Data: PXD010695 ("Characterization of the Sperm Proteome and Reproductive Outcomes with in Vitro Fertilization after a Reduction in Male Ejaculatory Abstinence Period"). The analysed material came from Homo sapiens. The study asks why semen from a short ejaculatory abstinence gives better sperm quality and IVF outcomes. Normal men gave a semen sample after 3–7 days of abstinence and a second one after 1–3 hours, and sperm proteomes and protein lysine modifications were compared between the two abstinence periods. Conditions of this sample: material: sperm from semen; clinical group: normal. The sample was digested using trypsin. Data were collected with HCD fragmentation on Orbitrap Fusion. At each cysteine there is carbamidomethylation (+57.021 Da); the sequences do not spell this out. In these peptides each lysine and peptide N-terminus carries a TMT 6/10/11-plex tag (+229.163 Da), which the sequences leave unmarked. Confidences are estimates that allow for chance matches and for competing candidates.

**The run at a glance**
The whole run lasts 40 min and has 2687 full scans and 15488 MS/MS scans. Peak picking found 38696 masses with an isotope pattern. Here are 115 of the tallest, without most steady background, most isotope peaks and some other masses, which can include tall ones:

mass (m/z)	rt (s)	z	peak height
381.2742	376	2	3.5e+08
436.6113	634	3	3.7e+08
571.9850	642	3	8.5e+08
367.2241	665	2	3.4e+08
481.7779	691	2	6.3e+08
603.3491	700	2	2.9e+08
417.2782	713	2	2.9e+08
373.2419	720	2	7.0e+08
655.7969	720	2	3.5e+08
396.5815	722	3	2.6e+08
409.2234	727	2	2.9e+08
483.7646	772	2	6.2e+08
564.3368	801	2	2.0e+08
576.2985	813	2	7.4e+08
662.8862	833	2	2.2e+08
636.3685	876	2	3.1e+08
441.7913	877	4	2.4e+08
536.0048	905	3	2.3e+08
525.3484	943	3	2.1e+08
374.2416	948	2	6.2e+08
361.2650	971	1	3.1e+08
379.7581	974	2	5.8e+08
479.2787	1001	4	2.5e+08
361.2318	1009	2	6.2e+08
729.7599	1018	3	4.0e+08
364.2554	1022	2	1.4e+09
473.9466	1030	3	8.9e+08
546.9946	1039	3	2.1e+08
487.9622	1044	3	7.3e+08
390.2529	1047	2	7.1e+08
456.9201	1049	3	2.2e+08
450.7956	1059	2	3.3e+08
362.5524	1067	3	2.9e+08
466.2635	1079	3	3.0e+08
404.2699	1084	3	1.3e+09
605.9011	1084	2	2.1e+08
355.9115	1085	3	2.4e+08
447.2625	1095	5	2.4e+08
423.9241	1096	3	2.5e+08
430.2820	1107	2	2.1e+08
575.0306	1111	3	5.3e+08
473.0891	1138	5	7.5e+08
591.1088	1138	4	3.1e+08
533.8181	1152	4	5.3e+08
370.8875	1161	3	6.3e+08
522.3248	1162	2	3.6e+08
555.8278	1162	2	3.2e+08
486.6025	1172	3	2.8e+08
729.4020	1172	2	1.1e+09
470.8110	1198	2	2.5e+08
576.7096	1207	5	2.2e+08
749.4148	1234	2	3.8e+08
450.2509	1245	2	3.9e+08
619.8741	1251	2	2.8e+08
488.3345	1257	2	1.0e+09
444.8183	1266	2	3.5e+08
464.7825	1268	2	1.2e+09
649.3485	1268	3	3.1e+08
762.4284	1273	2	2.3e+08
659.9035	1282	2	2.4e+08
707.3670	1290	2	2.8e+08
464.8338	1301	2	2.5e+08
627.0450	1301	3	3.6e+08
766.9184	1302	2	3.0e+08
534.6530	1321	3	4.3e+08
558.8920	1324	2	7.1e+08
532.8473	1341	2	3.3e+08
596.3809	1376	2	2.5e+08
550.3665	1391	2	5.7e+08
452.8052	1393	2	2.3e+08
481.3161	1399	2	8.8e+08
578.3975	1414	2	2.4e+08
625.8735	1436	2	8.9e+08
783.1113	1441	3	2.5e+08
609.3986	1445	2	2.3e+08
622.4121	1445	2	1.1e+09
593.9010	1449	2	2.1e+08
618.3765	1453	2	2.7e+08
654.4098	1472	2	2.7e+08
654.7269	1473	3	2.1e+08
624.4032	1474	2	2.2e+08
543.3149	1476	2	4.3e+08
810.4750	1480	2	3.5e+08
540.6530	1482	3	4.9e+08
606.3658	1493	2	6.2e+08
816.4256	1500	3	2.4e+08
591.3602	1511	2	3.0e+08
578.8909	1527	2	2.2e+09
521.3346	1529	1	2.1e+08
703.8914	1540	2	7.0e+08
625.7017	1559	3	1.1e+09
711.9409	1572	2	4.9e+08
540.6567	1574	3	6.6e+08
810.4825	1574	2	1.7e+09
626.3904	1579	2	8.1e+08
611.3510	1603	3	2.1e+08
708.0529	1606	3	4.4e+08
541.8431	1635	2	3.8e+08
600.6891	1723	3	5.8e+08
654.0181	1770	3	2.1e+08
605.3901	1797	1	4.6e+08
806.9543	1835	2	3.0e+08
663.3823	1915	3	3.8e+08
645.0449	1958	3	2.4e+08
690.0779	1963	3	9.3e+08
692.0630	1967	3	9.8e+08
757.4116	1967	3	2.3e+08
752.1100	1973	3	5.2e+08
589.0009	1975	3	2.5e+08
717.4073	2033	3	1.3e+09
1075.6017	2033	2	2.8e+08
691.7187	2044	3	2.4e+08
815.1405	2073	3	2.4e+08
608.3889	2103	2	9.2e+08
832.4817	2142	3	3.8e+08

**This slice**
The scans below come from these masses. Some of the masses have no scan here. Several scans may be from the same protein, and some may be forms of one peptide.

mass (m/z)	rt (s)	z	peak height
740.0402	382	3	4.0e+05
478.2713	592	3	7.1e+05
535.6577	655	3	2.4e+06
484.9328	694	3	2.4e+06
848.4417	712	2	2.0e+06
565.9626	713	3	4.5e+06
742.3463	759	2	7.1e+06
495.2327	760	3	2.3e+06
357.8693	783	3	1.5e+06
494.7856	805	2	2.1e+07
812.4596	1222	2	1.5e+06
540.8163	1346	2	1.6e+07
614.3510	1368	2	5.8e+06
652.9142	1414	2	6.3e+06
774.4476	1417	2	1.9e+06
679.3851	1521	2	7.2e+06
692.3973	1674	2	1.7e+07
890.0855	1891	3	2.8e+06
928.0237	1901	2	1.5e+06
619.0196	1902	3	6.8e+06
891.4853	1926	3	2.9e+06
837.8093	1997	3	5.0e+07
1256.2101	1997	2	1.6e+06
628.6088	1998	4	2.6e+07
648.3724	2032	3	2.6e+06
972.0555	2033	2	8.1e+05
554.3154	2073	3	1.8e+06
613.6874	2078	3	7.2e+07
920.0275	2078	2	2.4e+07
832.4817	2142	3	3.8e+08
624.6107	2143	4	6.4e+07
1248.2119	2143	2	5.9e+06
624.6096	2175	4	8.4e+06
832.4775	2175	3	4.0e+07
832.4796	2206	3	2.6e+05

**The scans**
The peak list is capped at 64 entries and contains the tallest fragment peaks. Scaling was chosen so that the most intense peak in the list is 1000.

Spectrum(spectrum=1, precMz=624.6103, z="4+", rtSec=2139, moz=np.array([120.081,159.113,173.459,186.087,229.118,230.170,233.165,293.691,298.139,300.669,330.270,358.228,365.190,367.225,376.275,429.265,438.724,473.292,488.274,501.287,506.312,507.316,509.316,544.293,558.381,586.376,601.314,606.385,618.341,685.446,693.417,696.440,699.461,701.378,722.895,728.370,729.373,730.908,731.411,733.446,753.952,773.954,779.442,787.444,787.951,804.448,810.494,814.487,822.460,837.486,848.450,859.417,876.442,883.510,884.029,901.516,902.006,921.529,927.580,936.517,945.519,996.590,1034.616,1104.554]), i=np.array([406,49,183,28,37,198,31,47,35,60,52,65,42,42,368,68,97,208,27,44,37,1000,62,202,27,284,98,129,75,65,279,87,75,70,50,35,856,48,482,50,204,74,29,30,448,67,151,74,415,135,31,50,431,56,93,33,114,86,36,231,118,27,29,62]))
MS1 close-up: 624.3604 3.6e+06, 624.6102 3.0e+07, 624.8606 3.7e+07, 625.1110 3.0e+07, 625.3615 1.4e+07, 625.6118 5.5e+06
Rank 1: QAN(deam)GQFIDKLVESVMK
Estimated probability: 0.99
What each peak is:
  120.081 Imm-F
  186.087 internal GQ
  229.118 internal ID
  230.170 intact tag
  358.228 b1
  376.275 y1
  429.265 b2
  473.292 internal DK
  507.316 y2
  544.293 b3
  586.376 internal IDK
  601.314 b4
  606.385 y3
  685.446 internal DKLV
  693.417 y4
  696.440 y8++
  699.461 internal IDKL
  701.378 a5
  722.895 b9-NH3++
  729.373 b5
  731.411 b9++
  733.446 internal FIDK
  753.952 y9++
  779.442 b10-NH3++
  787.951 b10++
  804.448 y5-H2O
  810.494 y10++
  822.460 y5
  837.486 b11++
  848.450 a6
  859.417 b6-NH3
  876.442 b6
  884.029 y11++
  902.006 b12++
  921.529 y6
  936.517 b13-H2O++
  945.519 b13++
  1034.616 y7
  1104.554 b8

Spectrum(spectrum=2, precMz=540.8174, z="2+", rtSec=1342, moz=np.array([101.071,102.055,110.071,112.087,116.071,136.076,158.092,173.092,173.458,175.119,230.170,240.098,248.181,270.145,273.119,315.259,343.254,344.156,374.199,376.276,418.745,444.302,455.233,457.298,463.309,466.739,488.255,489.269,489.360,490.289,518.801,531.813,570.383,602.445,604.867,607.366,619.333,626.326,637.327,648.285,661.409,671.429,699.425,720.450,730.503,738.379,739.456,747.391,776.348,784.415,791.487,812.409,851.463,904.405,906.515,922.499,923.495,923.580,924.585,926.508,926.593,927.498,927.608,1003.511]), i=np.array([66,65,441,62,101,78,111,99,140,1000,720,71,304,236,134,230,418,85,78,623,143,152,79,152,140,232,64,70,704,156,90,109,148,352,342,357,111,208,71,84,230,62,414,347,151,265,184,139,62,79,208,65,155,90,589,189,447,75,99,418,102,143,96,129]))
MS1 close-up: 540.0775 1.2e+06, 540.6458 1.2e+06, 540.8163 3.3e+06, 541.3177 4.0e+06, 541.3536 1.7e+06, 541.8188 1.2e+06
Rank 1: LTYLADR
Estimated probability: 0.99
What each peak is:
  112.087 Imm-R-NH3
  136.076 Imm-Y
  158.092 y1-NH3
  175.119 y1
  230.170 intact tag
  273.119 y2-NH3
  315.259 a1
  343.254 b1
  344.156 y3-NH3
  444.302 b2
  531.813 precursor-H2O++
  607.366 b3
  637.327 y5
  720.450 b4
  738.379 y6
  791.487 b5
  906.515 b6

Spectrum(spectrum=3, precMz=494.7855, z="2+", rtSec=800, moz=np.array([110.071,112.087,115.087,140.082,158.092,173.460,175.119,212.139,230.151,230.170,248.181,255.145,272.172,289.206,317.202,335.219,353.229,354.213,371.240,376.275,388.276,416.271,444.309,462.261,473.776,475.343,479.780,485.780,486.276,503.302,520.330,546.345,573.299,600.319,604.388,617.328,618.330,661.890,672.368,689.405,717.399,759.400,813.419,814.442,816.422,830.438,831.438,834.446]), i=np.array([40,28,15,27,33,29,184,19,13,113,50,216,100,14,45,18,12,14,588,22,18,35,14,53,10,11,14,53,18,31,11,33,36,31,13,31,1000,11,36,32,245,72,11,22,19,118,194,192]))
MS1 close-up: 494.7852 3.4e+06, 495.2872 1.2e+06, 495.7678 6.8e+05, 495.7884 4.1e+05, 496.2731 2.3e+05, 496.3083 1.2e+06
Rank 1: SVSDVPR
Estimated probability: 0.99
What each peak is:
  112.087 Imm-R-NH3
  158.092 y1-NH3
  175.119 y1
  230.170 intact tag
  255.145 y2-NH3
  272.172 y2
  289.206 a1
  317.202 b1
  353.229 y3-H2O
  354.213 y3-NH3
  371.240 y3
  388.276 a2
  416.271 b2
  485.780 precursor-H2O++
  503.302 b3
  573.299 y5
  600.319 b4-H2O
  618.330 b4
  672.368 y6
  689.405 a5
  717.399 b5

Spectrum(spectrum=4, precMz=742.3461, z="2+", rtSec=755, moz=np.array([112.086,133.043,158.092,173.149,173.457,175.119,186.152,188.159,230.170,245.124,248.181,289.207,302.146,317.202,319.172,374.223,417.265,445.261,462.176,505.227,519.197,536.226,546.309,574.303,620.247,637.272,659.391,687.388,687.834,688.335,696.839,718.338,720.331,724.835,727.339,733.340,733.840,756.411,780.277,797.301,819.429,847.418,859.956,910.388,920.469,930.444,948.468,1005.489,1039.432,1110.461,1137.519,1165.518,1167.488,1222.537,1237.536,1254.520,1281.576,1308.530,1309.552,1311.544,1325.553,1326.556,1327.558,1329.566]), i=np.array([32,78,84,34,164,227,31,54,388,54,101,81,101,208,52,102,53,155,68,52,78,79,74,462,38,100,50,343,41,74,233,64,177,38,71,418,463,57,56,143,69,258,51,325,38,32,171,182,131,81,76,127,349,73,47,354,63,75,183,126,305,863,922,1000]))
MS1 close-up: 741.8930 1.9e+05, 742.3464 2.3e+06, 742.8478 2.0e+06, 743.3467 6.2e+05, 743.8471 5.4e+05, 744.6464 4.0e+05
Rank 1: SGAELCTGCGSR
Estimated probability: 0.99
What each peak is:
  112.086 Imm-R-NH3
  133.043 Imm-C(cam)
  158.092 y1-NH3
  175.119 y1
  230.170 intact tag
  245.124 y2-NH3
  289.207 a1
  302.146 y3-NH3
  317.202 b1
  319.172 y3
  374.223 b2
  417.265 a3
  445.261 b3
  462.176 y4-NH3
  519.197 y5-NH3
  536.226 y5
  546.309 a4
  574.303 b4
  620.247 y6-NH3
  637.272 y6
  659.391 a5
  687.388 b5
  733.340 precursor-H2O++
  733.840 precursor-H2O++ 13C
  780.277 y7-NH3
  797.301 y7
  847.418 b6
  910.388 y8
  920.469 a7
  948.468 b7
  1005.489 b8
  1039.432 y9
  1110.461 y10
  1137.519 a9
  1165.518 b9
  1167.488 y11
  1222.537 b10

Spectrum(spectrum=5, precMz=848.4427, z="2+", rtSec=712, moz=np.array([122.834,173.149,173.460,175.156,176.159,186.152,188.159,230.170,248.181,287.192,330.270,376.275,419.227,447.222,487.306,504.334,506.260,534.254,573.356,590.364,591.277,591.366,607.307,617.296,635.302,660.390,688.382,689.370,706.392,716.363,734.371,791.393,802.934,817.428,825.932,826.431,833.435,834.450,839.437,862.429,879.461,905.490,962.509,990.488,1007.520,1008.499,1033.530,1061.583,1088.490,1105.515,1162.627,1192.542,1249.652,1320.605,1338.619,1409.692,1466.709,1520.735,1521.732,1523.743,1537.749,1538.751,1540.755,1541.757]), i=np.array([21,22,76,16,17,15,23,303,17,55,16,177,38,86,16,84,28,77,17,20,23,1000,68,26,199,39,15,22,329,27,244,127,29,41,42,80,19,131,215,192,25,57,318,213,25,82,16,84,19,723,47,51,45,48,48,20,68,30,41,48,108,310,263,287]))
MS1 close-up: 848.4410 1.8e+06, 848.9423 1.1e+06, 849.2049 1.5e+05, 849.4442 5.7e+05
Rank 1: GCSTVGAQN(deam)SQK
Estimated probability: 0.99
What each peak is:
  230.170 intact tag
  287.192 b1
  376.275 y1
  419.227 a2
  447.222 b2
  487.306 y2-NH3
  504.334 y2
  506.260 a3
  534.254 b3
  573.356 y3-H2O
  591.366 y3
  607.307 a4
  617.296 b4-H2O
  635.302 b4
  688.382 y4-H2O
  689.370 y4-NH3
  706.392 y4
  716.363 b5-H2O
  734.371 b5
  791.393 b6
  817.428 y5-NH3
  834.450 y5
  839.437 precursor-H2O++
  862.429 b7
  905.490 y6
  962.509 y7
  990.488 b8
  1061.583 y8
  1088.490 b9-NH3
  1105.515 b9
  1162.627 y9
  1192.542 b10
  1249.652 y10
  1320.605 b11
  1409.692 y11

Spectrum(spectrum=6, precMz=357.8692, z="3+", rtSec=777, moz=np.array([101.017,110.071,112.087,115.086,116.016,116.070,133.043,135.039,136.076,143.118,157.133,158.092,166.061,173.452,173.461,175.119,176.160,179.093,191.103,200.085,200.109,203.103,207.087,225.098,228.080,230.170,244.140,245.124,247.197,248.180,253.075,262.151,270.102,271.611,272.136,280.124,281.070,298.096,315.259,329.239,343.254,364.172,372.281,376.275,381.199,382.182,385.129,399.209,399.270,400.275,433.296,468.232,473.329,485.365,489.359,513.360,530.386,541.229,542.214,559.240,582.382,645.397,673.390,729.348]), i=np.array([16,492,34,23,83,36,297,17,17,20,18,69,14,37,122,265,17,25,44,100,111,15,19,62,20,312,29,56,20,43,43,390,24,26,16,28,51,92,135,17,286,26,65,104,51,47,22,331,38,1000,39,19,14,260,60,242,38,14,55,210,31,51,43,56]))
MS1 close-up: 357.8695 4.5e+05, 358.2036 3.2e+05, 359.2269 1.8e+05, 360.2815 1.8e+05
Rank 1: LGLCHSR
Estimated probability: 0.99
What each peak is:
  110.071 Imm-H
  112.087 Imm-R-NH3
  133.043 Imm-C(cam)
  158.092 y1-NH3
  175.119 y1
  191.103 y3-H2O++
  200.109 y3++
  207.087 internal HS-H2O
  225.098 internal HS
  230.170 intact tag
  244.140 y2-H2O
  245.124 y2-NH3
  262.151 y2
  270.102 internal CH-CO
  271.611 y4-NH3++
  280.124 y4++
  298.096 internal CH
  315.259 a1
  343.254 b1
  372.281 a2
  381.199 y3-H2O
  382.182 y3-NH3
  385.129 internal CHS
  399.209 y3
  400.275 b2
  485.365 a3
  513.360 b3
  541.229 y4-H2O
  542.214 y4-NH3
  559.240 y4
  645.397 a4
  673.390 b4
  729.348 y6

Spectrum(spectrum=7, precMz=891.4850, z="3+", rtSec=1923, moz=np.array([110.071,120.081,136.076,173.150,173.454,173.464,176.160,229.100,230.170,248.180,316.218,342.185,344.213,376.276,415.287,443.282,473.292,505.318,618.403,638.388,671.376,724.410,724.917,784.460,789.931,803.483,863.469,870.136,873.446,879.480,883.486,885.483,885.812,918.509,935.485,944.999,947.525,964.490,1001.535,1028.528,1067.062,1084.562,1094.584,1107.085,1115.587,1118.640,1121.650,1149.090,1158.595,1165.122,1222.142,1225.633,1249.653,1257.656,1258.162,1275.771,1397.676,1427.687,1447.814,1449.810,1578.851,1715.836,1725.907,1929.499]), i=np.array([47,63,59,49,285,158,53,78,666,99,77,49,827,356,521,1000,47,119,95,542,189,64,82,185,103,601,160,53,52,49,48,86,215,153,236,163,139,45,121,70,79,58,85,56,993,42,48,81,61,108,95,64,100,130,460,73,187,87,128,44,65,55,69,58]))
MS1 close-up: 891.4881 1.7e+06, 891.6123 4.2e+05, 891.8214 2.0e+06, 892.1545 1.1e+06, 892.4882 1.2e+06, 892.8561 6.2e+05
Rank 1: NVPMLYFMGDKDGQLEK
Estimated probability: 0.99
What each peak is:
  120.081 Imm-F
  136.076 Imm-Y
  229.100 internal PM
  230.170 intact tag
  316.218 a1
  342.185 internal PML
  344.213 b1
  376.276 y1
  415.287 a2
  443.282 b2
  473.292 internal DK
  505.318 y2
  618.403 y3
  638.388 y7++
  671.376 b4
  724.410 y9++
  724.917 y9++ 13C
  784.460 b5
  789.931 y10++
  803.483 y5
  863.469 y11++
  885.483 precursor-H2O+++
  885.812 precursor-NH3+++
  918.509 y6
  935.485 b12++
  944.999 y12++
  947.525 b6
  1001.535 y13++
  1067.062 y14++
  1084.562 b15++
  1094.584 b7
  1115.587 y15++
  1149.090 b16++
  1165.122 y16++
  1225.633 b8
  1275.771 y7
  1397.676 b10
  1447.814 y9
  1578.851 y10

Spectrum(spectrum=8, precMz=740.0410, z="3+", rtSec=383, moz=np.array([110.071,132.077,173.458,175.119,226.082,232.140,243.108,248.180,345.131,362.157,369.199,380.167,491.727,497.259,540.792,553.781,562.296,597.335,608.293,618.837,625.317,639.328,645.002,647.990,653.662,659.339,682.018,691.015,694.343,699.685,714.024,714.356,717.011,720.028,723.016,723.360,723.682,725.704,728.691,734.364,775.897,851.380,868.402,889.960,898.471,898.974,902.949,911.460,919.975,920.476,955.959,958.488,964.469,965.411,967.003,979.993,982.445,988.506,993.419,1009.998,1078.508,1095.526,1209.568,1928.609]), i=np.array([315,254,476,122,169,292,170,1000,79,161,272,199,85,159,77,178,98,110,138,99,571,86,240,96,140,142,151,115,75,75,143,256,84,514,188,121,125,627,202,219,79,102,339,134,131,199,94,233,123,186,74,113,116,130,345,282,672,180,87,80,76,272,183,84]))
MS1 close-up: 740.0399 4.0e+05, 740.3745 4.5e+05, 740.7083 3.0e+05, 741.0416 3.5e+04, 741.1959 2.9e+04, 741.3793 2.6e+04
Rank 1: LVMTCAAFITM(ox)NPGYAGR
Estimated probability: 0.60
Alternatives: none of these - 0.40
What each peak is:
  175.119 y1
  232.140 y2
  491.727 y9++
  734.364 y7
  965.411 y9-NH3
  982.445 y9
  1078.508 y10-NH3
  1095.526 y10

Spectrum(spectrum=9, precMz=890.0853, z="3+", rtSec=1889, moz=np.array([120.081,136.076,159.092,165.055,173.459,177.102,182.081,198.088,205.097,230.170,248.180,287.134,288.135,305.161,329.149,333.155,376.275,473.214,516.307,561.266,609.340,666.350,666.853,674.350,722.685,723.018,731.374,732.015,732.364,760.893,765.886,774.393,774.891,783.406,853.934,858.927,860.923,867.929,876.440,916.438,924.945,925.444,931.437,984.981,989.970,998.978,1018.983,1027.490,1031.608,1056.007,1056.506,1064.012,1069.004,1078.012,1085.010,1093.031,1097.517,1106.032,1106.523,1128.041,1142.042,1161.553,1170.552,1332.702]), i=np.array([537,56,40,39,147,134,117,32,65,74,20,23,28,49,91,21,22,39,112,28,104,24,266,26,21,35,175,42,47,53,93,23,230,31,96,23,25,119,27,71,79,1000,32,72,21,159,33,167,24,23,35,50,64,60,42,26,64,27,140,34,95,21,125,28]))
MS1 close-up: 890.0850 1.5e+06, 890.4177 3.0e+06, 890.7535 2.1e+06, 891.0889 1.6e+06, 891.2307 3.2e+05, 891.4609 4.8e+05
Rank 1: GCNIKGEDESWDFGTGAGFY
Estimated probability: 0.99
What each peak is:
  120.081 Imm-F
  136.076 Imm-Y
  159.092 Imm-W
  177.102 internal FG-CO
  182.081 y1
  205.097 internal FG
  230.170 intact tag
  287.134 internal GTGA
  329.149 y2
  333.155 internal GAGF
  516.307 b5++
  561.266 b3
  609.340 b7++
  666.853 b8++
  674.350 b4
  731.374 b9++
  765.886 b10-H2O++
  774.891 b10++
  858.927 b11-H2O++
  867.929 b11++
  916.438 b12-H2O++
  925.444 b12++
  989.970 b13-H2O++
  998.978 b13++
  1018.983 b14-NH3++
  1027.490 b14++
  1031.608 b5
  1069.004 b15-H2O++
  1078.012 b15++
  1097.517 b16-H2O++
  1106.523 b16++
  1142.042 b17++
  1161.553 b18-H2O++
  1170.552 b18++
  1332.702 b8

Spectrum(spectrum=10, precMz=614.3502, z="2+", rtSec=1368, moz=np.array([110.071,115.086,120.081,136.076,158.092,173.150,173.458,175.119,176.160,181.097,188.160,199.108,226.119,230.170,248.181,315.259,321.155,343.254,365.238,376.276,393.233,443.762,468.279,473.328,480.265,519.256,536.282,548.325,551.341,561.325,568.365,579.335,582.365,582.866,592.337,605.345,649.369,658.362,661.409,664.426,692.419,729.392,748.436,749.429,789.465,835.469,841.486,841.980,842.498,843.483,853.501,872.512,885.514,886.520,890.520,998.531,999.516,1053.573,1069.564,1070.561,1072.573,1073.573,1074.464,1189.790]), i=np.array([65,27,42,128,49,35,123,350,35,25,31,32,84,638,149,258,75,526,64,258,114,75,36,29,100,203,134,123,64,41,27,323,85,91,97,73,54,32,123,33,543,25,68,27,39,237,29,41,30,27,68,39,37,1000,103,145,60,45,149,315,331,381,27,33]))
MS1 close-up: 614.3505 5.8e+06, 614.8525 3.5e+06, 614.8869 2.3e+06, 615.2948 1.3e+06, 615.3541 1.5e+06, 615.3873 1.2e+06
Rank 1: YSVIPTYR
Estimated probability: 0.99
What each peak is:
  136.076 Imm-Y
  158.092 y1-NH3
  175.119 y1
  230.170 intact tag
  321.155 y2-NH3
  365.238 a1
  393.233 b1
  480.265 b2
  519.256 y4-NH3
  536.282 y4
  551.341 a3
  561.325 b3-H2O
  579.335 b3
  605.345 precursor-H2O++
  649.369 y5
  664.426 a4
  692.419 b4
  748.436 y6
  789.465 b5
  835.469 y7
  872.512 b6-H2O
  890.520 b6
  1053.573 b7

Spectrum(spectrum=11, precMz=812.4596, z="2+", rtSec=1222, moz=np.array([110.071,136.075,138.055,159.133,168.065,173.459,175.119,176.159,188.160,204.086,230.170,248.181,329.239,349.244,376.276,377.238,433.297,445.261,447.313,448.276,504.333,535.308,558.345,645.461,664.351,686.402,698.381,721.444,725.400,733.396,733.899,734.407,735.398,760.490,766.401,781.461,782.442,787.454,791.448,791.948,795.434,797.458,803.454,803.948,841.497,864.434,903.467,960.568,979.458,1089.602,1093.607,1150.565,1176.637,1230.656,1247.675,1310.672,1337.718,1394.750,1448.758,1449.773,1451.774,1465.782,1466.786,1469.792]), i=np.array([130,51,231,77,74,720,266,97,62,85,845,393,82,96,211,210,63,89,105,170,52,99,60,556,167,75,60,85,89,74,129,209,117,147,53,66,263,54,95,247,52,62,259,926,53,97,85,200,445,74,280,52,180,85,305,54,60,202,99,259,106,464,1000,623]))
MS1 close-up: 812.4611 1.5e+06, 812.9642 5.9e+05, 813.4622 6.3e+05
Rank 1: FASEAEDKIR
Estimated probability: 0.99
What each peak is:
  175.119 y1
  230.170 intact tag
  349.244 a1
  377.238 b1
  448.276 b2
  535.308 b3
  645.461 y3
  664.351 b4
  725.400 b9++
  735.398 b5
  760.490 y4
  803.454 precursor-H2O++
  803.948 precursor-NH3++
  864.434 b6
  960.568 y6
  979.458 b7
  1089.602 y7
  1176.637 y8
  1230.656 y9-NH3
  1247.675 y9

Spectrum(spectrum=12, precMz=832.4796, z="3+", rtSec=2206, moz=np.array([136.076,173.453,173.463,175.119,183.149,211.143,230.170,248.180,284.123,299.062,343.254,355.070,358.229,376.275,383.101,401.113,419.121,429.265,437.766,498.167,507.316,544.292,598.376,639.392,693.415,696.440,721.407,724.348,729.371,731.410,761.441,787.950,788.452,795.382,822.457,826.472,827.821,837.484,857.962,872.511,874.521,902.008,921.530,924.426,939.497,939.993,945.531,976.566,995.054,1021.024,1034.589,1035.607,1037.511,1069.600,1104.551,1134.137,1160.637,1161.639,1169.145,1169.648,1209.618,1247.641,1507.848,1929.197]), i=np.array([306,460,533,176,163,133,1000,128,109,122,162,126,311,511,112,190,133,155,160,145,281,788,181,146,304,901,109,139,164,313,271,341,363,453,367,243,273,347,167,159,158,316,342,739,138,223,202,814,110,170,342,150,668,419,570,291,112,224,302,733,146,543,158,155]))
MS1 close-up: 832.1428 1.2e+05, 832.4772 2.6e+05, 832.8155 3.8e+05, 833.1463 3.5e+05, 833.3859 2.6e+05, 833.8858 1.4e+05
Same neutral mass as scan 1, in a different charge state. Shared peaks include that scan's b11++, b12++, y1, y2, y4, y5, y6 and y8++.
Rank 1: QAN(deam)GQFIDKLVESVMK
Estimated probability: 0.99
What each peak is:
  230.170 intact tag
  358.229 b1
  376.275 y1
  429.265 b2
  507.316 y2
  544.292 b3
  693.415 y4
  696.440 y8++
  729.371 b5
  731.410 b9++
  787.950 b10++
  788.452 b10++ 13C
  822.457 y5
  826.472 precursor-H2O+++
  837.484 b11++
  902.008 b12++
  921.530 y6
  976.566 y13++
  995.054 b14++
  1069.600 y15++
  1104.551 b8

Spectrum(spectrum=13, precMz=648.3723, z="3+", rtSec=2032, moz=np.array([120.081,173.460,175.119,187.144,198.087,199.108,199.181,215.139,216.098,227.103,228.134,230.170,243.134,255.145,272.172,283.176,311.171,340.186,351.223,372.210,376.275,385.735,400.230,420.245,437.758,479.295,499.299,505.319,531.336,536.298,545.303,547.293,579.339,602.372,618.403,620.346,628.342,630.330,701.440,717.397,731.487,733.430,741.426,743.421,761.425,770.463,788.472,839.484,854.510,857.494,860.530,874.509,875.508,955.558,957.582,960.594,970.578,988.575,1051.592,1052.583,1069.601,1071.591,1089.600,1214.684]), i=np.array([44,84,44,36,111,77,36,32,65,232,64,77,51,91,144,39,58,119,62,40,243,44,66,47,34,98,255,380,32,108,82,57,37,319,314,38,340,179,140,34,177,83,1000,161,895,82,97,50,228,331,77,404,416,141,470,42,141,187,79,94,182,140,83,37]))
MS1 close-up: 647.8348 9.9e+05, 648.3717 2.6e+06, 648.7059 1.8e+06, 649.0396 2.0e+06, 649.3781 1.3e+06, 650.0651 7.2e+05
Rank 1: ETSTLINTILEVQPR
Estimated probability: 0.99
What each peak is:
  175.119 y1
  187.144 internal TL-CO
  198.087 internal NT-H2O
  215.139 internal TL
  216.098 internal NT
  228.134 internal IN
  230.170 intact tag
  243.134 internal LE
  255.145 y2-NH3
  272.172 y2
  400.230 y3
  499.299 y4
  547.293 b3
  628.342 y5
  630.330 b4-H2O
  733.430 a5
  741.426 y6
  743.421 b5-H2O
  761.425 b5
  854.510 y7
  874.509 b6
  875.508 b6 13C
  955.558 y8
  1051.592 y9-H2O
  1052.583 y9-NH3
  1069.601 y9
  1071.591 b8-H2O
  1089.600 b8

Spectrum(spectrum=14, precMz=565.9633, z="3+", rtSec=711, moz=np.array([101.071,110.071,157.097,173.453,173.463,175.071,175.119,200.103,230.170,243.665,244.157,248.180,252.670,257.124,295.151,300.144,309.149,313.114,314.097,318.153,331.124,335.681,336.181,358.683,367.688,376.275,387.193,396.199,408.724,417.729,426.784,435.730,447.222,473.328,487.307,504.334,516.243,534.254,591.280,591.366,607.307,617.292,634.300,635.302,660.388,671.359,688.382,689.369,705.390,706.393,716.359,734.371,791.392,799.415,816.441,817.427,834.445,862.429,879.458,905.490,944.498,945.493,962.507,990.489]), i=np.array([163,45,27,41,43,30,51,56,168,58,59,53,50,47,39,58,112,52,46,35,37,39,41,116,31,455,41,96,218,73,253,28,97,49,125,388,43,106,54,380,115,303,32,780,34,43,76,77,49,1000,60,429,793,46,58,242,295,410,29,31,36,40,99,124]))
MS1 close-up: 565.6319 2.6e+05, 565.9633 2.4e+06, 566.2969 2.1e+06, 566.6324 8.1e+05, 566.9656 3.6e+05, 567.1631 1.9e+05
The same neutral mass as scan 5, in a different charge state and at about the same time. Shared peaks include that scan's b8, y1, y2, y3, y4, y5, y6 and y7.
Rank 1: GCSTVGAQN(deam)SQK
Estimated probability: 0.99
What each peak is:
  101.071 Imm-Q
  157.097 internal VG
  200.103 internal AQ
  230.170 intact tag
  244.157 y2-NH3++
  252.670 y2++
  257.124 internal GAQ
  313.114 internal QN(deam)S-H2O
  331.124 internal QN(deam)S
  376.275 y1
  408.724 y5-H2O++
  417.729 y5++
  447.222 b2
  487.307 y2-NH3
  504.334 y2
  516.243 b3-H2O
  534.254 b3
  591.366 y3
  607.307 a4
  617.292 b4-H2O
  635.302 b4
  688.382 y4-H2O
  689.369 y4-NH3
  706.393 y4
  716.359 b5-H2O
  734.371 b5
  791.392 b6
  816.441 y5-H2O
  817.427 y5-NH3
  834.445 y5
  862.429 b7
  905.490 y6
  944.498 y7-H2O
  945.493 y7-H2O 13C
  962.507 y7
  990.489 b8

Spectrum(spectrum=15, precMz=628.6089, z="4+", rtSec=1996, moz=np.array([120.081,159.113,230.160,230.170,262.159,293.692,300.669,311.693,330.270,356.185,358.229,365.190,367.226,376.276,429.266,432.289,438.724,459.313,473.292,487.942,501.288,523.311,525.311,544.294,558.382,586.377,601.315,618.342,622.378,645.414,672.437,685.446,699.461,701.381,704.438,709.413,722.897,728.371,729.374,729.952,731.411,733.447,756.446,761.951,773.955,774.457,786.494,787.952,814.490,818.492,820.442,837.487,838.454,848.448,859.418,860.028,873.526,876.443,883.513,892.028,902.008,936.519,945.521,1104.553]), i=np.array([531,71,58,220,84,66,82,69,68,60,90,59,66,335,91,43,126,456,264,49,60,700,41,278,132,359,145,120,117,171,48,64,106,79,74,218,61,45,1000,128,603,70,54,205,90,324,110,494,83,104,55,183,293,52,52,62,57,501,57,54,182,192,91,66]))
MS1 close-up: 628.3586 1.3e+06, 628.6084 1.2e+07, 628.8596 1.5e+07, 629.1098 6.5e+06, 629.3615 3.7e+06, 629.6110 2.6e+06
Against scan 12, the neutral mass is about 15.99 Da heavier. Shared peaks include scan 12's b3, b5, b8, b9++, b10++, b11++, b12++ and y1. Moved by the same mass, divided by the ion's charge: that scan's y2 to 523.311, y4 to 709.413, y5 to 838.454, y8++ to 704.438.
Rank 1: QAN(deam)GQFIDKLVESVM(ox)K
Estimated probability: 0.99
What each peak is:
  120.081 Imm-F
  230.160 y2-CH4SO++
  230.170 intact tag
  262.159 y2++
  311.693 y3++
  358.229 b1
  376.276 y1
  429.266 b2
  459.313 y2-CH4SO
  473.292 internal DK
  523.311 y2
  544.294 b3
  558.382 y3-CH4SO
  586.377 internal IDK
  601.315 b4
  622.378 y3
  645.414 y4-CH4SO
  672.437 y8-CH4SO++
  685.446 internal DKLV
  699.461 internal IDKL
  701.381 a5
  704.438 y8++
  709.413 y4
  722.897 b9-NH3++
  729.374 b5
  729.952 y9-CH4SO++
  731.411 b9++
  733.447 internal FIDK
  761.951 y9++
  774.457 y5-CH4SO
  786.494 y10-CH4SO++
  787.952 b10++
  818.492 y10++
  820.442 y5-H2O
  837.487 b11++
  838.454 y5
  848.448 a6
  859.418 b6-NH3
  860.028 y11-CH4SO++
  873.526 y6-CH4SO
  876.443 b6
  883.513 y11-NH3++
  892.028 y11++
  902.008 b12++
  936.519 b13-H2O++
  945.521 b13++
  1104.553 b8

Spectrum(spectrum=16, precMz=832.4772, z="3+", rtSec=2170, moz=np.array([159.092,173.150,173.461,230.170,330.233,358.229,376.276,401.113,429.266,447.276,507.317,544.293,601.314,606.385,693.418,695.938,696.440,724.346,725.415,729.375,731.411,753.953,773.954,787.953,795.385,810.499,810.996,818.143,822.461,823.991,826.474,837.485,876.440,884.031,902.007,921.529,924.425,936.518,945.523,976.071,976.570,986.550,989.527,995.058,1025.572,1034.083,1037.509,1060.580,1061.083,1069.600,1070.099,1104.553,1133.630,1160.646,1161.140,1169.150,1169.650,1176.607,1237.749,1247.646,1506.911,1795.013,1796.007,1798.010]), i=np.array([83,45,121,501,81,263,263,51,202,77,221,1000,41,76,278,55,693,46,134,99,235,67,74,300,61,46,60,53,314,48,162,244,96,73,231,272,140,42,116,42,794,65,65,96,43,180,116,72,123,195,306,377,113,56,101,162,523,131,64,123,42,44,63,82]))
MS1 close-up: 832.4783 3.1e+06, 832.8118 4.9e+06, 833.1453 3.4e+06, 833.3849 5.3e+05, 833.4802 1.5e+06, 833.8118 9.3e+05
Same neutral mass as scan 1, at another charge. Shared peaks include scan 1's y3, y4, y5, y6, y8++, y9++, y10++ and y11++.
Rank 1: QAN(deam)GQFIDKLVESVMK
Estimated probability: 0.99
What each peak is:
  230.170 intact tag
  330.233 a1
  358.229 b1
  376.276 y1
  429.266 b2
  507.317 y2
  544.293 b3
  601.314 b4
  606.385 y3
  693.418 y4
  696.440 y8++
  729.375 b5
  731.411 b9++
  753.953 y9++
  787.953 b10++
  810.499 y10++
  810.996 y10++ 13C
  822.461 y5
  826.474 precursor-H2O+++
  837.485 b11++
  876.440 b6
  884.031 y11++
  902.007 b12++
  921.529 y6
  936.518 b13-H2O++
  945.523 b13++
  976.570 y13++
  986.550 b14-NH3++
  989.527 b7
  995.058 b14++
  1025.572 y14-NH3++
  1034.083 y14++
  1060.580 b15++
  1061.083 y15-NH3++
  1069.600 y15++
  1070.099 y15++ 13C
  1104.553 b8
  1506.911 y9

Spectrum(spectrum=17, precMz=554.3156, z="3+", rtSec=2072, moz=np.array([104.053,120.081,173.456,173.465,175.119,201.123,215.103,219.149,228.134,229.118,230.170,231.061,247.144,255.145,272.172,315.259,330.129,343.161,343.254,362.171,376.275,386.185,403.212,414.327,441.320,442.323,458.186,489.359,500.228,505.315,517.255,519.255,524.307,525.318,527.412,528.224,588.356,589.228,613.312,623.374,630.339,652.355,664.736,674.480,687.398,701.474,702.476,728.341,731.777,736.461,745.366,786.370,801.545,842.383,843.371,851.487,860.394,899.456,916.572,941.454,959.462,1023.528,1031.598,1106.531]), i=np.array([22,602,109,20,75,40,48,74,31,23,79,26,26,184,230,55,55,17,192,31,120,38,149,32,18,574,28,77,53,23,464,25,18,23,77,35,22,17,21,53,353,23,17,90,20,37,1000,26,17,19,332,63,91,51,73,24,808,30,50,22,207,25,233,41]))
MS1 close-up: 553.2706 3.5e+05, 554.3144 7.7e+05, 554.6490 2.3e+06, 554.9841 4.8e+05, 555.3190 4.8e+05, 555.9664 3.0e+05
Rank 1: IVIFVDDLNMPR
Estimated probability: 0.99
What each peak is:
  104.053 Imm-M
  120.081 Imm-F
  175.119 y1
  201.123 internal DL-CO
  215.103 internal VD
  219.149 internal FV-CO
  228.134 internal LN
  229.118 internal DL
  230.170 intact tag
  231.061 internal DD
  247.144 internal FV
  255.145 y2-NH3
  272.172 y2
  315.259 a1
  330.129 internal VDD
  343.161 internal DLN
  343.254 b1
  362.171 internal FVD
  386.185 y3-NH3
  403.212 y3
  414.327 a2
  442.323 b2
  458.186 internal DDLN
  500.228 y4-NH3
  517.255 y4
  527.412 a3
  613.312 y5-NH3
  630.339 y5
  674.480 a4
  702.476 b4
  728.341 y6-NH3
  745.366 y6
  801.545 b5
  842.383 y7-H2O
  843.371 y7-NH3
  860.394 y7
  916.572 b6
  941.454 y8-H2O
  959.462 y8
  1031.598 b7
  1106.531 y9

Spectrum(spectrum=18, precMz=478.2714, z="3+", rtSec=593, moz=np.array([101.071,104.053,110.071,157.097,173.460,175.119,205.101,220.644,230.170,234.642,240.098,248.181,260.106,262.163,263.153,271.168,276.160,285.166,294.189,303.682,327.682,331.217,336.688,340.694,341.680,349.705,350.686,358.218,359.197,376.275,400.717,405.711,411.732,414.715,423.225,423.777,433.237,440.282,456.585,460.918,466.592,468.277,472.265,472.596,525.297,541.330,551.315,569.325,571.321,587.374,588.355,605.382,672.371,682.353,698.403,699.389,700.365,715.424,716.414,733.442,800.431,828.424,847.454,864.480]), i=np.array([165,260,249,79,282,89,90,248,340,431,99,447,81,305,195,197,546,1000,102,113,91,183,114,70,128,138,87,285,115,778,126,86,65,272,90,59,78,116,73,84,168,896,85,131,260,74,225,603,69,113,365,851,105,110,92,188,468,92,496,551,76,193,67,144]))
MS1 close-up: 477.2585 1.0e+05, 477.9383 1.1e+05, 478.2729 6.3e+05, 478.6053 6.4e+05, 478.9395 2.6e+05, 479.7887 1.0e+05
Rank 1: THTMQQTK
Estimated probability: 0.99
What each peak is:
  101.071 Imm-Q
  104.053 Imm-M
  110.071 Imm-H
  230.170 intact tag
  234.642 b2++
  260.106 internal MQ
  276.160 b3-H2O++
  285.166 b3++
  294.189 y3-H2O++
  331.217 b1
  341.680 b4-H2O++
  350.686 b4++
  358.218 y4-H2O++
  376.275 y1
  405.711 b5-H2O++
  414.715 b5++
  440.282 a2
  468.277 b2
  472.265 precursor-H2O+++
  472.596 precursor-NH3+++
  541.330 a3
  551.315 b3-H2O
  569.325 b3
  587.374 y3-H2O
  588.355 y3-NH3
  605.382 y3
  672.371 a4
  682.353 b4-H2O
  700.365 b4
  715.424 y4-H2O
  716.414 y4-NH3
  733.442 y4
  800.431 a5
  828.424 b5
  847.454 y5-NH3
  864.480 y5

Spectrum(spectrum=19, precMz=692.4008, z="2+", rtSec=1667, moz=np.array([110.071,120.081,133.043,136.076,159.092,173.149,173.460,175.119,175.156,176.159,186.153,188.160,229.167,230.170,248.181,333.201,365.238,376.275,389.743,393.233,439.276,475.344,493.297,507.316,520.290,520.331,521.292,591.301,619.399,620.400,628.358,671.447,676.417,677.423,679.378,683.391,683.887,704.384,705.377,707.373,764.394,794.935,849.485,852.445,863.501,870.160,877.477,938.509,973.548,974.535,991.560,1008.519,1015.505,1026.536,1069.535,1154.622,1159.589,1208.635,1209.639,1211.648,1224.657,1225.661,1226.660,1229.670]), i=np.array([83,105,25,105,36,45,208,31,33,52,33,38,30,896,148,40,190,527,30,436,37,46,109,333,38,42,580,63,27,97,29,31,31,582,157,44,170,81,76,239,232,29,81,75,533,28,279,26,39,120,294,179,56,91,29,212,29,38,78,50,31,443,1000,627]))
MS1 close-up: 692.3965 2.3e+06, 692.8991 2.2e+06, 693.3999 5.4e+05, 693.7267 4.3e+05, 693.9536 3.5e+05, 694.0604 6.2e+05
Rank 1: YQWGIMK
Estimated probability: 0.99
What each peak is:
  136.076 Imm-Y
  159.092 Imm-W
  230.170 intact tag
  365.238 a1
  376.275 y1
  393.233 b1
  493.297 a2
  507.316 y2
  521.292 b2
  620.400 y3
  677.423 y4
  679.378 a3
  683.391 precursor-H2O++
  683.887 precursor-NH3++
  707.373 b3
  764.394 b4
  849.485 a5
  863.501 y5
  877.477 b5
  974.535 y6-NH3
  991.560 y6
  1008.519 b6
Probably mixed in: YAPSGFYIASGDVSGK (3+, m/z 693.04): y3 520.331, y4 619.399, b5 705.377, b6 852.445, b7 1015.505, y10 1225.661

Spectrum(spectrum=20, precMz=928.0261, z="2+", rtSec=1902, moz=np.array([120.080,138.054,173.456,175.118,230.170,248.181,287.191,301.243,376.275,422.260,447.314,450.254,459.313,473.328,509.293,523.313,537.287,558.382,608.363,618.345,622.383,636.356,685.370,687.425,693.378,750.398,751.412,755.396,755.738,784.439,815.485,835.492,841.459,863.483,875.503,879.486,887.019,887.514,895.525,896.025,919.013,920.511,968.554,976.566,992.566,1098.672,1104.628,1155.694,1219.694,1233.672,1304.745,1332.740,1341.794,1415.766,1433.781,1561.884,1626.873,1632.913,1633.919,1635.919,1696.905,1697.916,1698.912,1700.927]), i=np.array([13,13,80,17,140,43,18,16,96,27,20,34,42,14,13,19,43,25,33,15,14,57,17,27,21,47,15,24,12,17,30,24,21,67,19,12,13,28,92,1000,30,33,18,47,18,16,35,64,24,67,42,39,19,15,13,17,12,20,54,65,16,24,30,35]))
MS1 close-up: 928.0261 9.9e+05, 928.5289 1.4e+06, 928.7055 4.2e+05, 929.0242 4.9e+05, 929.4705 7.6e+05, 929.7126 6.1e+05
Rank 1: GYSVGGLLQEVM(ox)K
Estimated probability: 0.99
What each peak is:
  230.170 intact tag
  287.191 b1
  376.275 y1
  422.260 a2
  450.254 b2
  459.313 y2-CH4SO
  509.293 a3
  523.313 y2
  537.287 b3
  558.382 y3-CH4SO
  608.363 a4
  618.345 b4-H2O
  622.383 y3
  636.356 b4
  687.425 y4-CH4SO
  693.378 b5
  750.398 b6
  815.485 y5-CH4SO
  835.492 a7
  863.483 b7
  879.486 y5
  896.025 precursor-CH4SO++
  919.013 precursor-H2O++
  976.566 b8
  992.566 y6
  1098.672 y8-CH4SO
  1104.628 b9
  1155.694 y9-CH4SO
  1219.694 y9
  1233.672 b10
  1304.745 a11
  1332.740 b11
  1341.794 y11-CH4SO
  1415.766 b12-CH4SO

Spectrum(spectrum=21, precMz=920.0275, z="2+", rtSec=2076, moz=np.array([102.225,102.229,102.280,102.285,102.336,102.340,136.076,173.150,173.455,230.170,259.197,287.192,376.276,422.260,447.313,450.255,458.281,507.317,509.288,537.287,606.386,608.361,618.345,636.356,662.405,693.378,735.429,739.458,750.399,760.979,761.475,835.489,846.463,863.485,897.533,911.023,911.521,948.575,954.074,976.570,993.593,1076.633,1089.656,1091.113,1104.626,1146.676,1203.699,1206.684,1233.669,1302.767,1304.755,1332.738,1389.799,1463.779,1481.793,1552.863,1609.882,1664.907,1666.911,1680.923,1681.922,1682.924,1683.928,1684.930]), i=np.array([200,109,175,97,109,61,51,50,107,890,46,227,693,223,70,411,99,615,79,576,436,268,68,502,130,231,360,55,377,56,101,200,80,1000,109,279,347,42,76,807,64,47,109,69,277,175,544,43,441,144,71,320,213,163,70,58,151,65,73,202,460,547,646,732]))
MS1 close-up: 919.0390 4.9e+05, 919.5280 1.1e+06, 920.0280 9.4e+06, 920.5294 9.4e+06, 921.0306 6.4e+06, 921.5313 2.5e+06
Relative to scan 20, the neutral mass is about 16.00 Da lighter. The peaks in common include scan 20's b5, b6, b7, b8, b9, b10, b11 and y1. Shifted by that mass: scan 20's y2 to 507.317, y3 to 606.386, y9 to 1203.699.
Rank 1: GYSVGGLLQEVMK
Estimated probability: 0.99
What each peak is:
  136.076 Imm-Y
  230.170 intact tag
  259.197 a1
  287.192 b1
  376.276 y1
  422.260 a2
  450.255 b2
  507.317 y2
  509.288 a3
  537.287 b3
  606.386 y3
  608.361 a4
  618.345 b4-H2O
  636.356 b4
  693.378 b5
  735.429 y4
  750.399 b6
  835.489 a7
  846.463 y5-NH3
  863.485 b7
  911.023 precursor-H2O++
  911.521 precursor-NH3++
  948.575 a8
  976.570 b8
  1076.633 a9
  1089.656 y7
  1104.626 b9
  1146.676 y8
  1203.699 y9
  1233.669 b10
  1302.767 y10
  1332.738 b11
  1389.799 y11
  1463.779 b12
  1552.863 y12

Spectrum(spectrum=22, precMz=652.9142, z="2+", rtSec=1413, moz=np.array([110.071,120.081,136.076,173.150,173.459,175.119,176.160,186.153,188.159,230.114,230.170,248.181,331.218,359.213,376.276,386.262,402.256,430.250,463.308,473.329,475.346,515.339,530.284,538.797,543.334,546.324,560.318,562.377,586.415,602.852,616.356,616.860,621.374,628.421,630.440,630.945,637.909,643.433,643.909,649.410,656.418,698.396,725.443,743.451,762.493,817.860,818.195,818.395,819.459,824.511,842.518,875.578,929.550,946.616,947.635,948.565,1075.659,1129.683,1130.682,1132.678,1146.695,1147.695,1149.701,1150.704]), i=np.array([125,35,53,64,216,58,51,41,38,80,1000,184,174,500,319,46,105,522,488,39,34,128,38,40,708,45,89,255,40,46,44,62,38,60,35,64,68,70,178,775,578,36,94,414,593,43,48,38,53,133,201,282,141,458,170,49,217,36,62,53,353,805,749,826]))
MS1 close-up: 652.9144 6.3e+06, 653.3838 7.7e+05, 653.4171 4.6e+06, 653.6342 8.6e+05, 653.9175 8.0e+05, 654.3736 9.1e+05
Rank 1: EALLSVSK
Estimated probability: 0.99
What each peak is:
  230.170 intact tag
  331.218 a1
  359.213 b1
  376.276 y1
  402.256 a2
  430.250 b2
  463.308 y2
  515.339 a3
  543.334 b3
  562.377 y3
  628.421 a4
  643.909 precursor-H2O++
  649.410 y4
  656.418 b4
  725.443 b5-H2O
  743.451 b5
  762.493 y5
  824.511 b6-H2O
  842.518 b6
  875.578 y6
  929.550 b7
  946.616 y7

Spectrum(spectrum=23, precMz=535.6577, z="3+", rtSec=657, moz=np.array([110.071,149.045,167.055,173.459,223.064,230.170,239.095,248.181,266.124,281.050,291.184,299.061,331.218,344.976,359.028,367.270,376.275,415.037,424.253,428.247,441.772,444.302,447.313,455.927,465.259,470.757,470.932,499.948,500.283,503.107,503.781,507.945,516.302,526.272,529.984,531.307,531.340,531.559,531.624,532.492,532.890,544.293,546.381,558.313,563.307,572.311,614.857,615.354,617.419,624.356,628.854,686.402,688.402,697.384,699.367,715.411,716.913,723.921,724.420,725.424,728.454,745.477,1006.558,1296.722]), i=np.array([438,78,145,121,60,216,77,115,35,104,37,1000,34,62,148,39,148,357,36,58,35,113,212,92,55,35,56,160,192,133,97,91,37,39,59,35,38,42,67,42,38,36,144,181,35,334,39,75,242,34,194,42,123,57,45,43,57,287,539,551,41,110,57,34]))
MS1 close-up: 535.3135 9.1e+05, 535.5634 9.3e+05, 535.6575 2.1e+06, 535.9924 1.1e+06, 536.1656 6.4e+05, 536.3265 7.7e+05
Rank 1: GQEAQEKK
Estimated probability: 0.90
What each peak is:
  230.170 intact tag
  367.270 y2++
  376.275 y1
  516.302 a3
  529.984 precursor-NH3+++
  531.340 y5++
  544.293 b3
  615.354 b7++

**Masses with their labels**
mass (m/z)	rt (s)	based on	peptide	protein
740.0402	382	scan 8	LVMTCAAFITM(ox)NPGYAGR (uncertain)	DNAH6, if the peptide is right
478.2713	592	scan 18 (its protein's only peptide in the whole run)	THTMQQTK	OXR1 (rests on one peptide)
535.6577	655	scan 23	GQEAQEKK	TSBP1
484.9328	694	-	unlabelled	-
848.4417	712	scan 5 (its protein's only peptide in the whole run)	GCSTVGAQN(deam)SQK	CD177 (rests on one peptide)
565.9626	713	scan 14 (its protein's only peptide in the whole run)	GCSTVGAQN(deam)SQK	CD177 (rests on one peptide)
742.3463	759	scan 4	SGAELCTGCGSR	TFAM
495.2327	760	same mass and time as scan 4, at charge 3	SGAELCTGCGSR	TFAM
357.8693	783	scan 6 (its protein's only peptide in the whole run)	LGLCHSR	SPATA3 (rests on one peptide)
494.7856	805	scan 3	SVSDVPR	TSBP1
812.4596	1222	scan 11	FASEAEDKIR	LARS1
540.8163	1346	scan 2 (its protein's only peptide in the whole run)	LTYLADR	CCDC183 (rests on one peptide)
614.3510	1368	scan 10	YSVIPTYR	DNAH6
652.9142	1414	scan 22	EALLSVSK	DNAH6
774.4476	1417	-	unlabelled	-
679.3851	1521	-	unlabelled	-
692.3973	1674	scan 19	YQWGIMK	LARS1
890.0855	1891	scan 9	GCNIKGEDESWDFGTGAGFY	ESD
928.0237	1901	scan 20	GYSVGGLLQEVM(ox)K	AKAP4
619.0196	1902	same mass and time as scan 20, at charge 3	GYSVGGLLQEVM(ox)K	AKAP4
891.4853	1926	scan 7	NVPMLYFMGDKDGQLEK	AKAP4
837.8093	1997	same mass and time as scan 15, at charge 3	QAN(deam)GQFIDKLVESVM(ox)K	AKAP4
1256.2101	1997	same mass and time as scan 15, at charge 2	QAN(deam)GQFIDKLVESVM(ox)K	AKAP4
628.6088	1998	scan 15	QAN(deam)GQFIDKLVESVM(ox)K	AKAP4
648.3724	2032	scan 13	ETSTLINTILEVQPR	DNAH6
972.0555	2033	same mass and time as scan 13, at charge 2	ETSTLINTILEVQPR	DNAH6
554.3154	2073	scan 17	IVIFVDDLNMPR	DNAH6
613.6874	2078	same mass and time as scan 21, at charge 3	GYSVGGLLQEVMK	AKAP4
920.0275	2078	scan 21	GYSVGGLLQEVMK	AKAP4
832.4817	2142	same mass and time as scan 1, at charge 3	QAN(deam)GQFIDKLVESVMK	AKAP4
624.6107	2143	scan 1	QAN(deam)GQFIDKLVESVMK	AKAP4
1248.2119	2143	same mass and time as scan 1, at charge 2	QAN(deam)GQFIDKLVESVMK	AKAP4
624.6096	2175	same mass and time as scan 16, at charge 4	QAN(deam)GQFIDKLVESVMK	AKAP4
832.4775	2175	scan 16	QAN(deam)GQFIDKLVESVMK	AKAP4
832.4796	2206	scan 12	QAN(deam)GQFIDKLVESVMK	AKAP4

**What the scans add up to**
- Scans 1, 7, 12, 15, 16, 20 and 21: 3 peptides of A-kinase anchor protein 4 (AKAP4, Q5JQC9). These scans cover residues 691-706, 787-803 and 815-827 of its 854 residues.
- Scans 3 and 23: 2 peptides of Testis-expressed basic protein 1 (TSBP1, Q5SRN2). These scans cover residues 326-332 and 483-490 of its 563 residues.
- Scans 10, 13, 17 and 22: 4 peptides of Dynein axonemal heavy chain 6 (DNAH6, Q9C0G6). These scans cover residues 2159-2170, 2610-2617, 3830-3844 and 4020-4027 of its 4158 residues. Scan 8 may belong here too.
- Scans 11 and 19: 2 peptides of Leucine--tRNA ligase, cytoplasmic (LARS1, Q9P2J5). These scans cover residues 156-162 and 1040-1049 of its 1176 residues.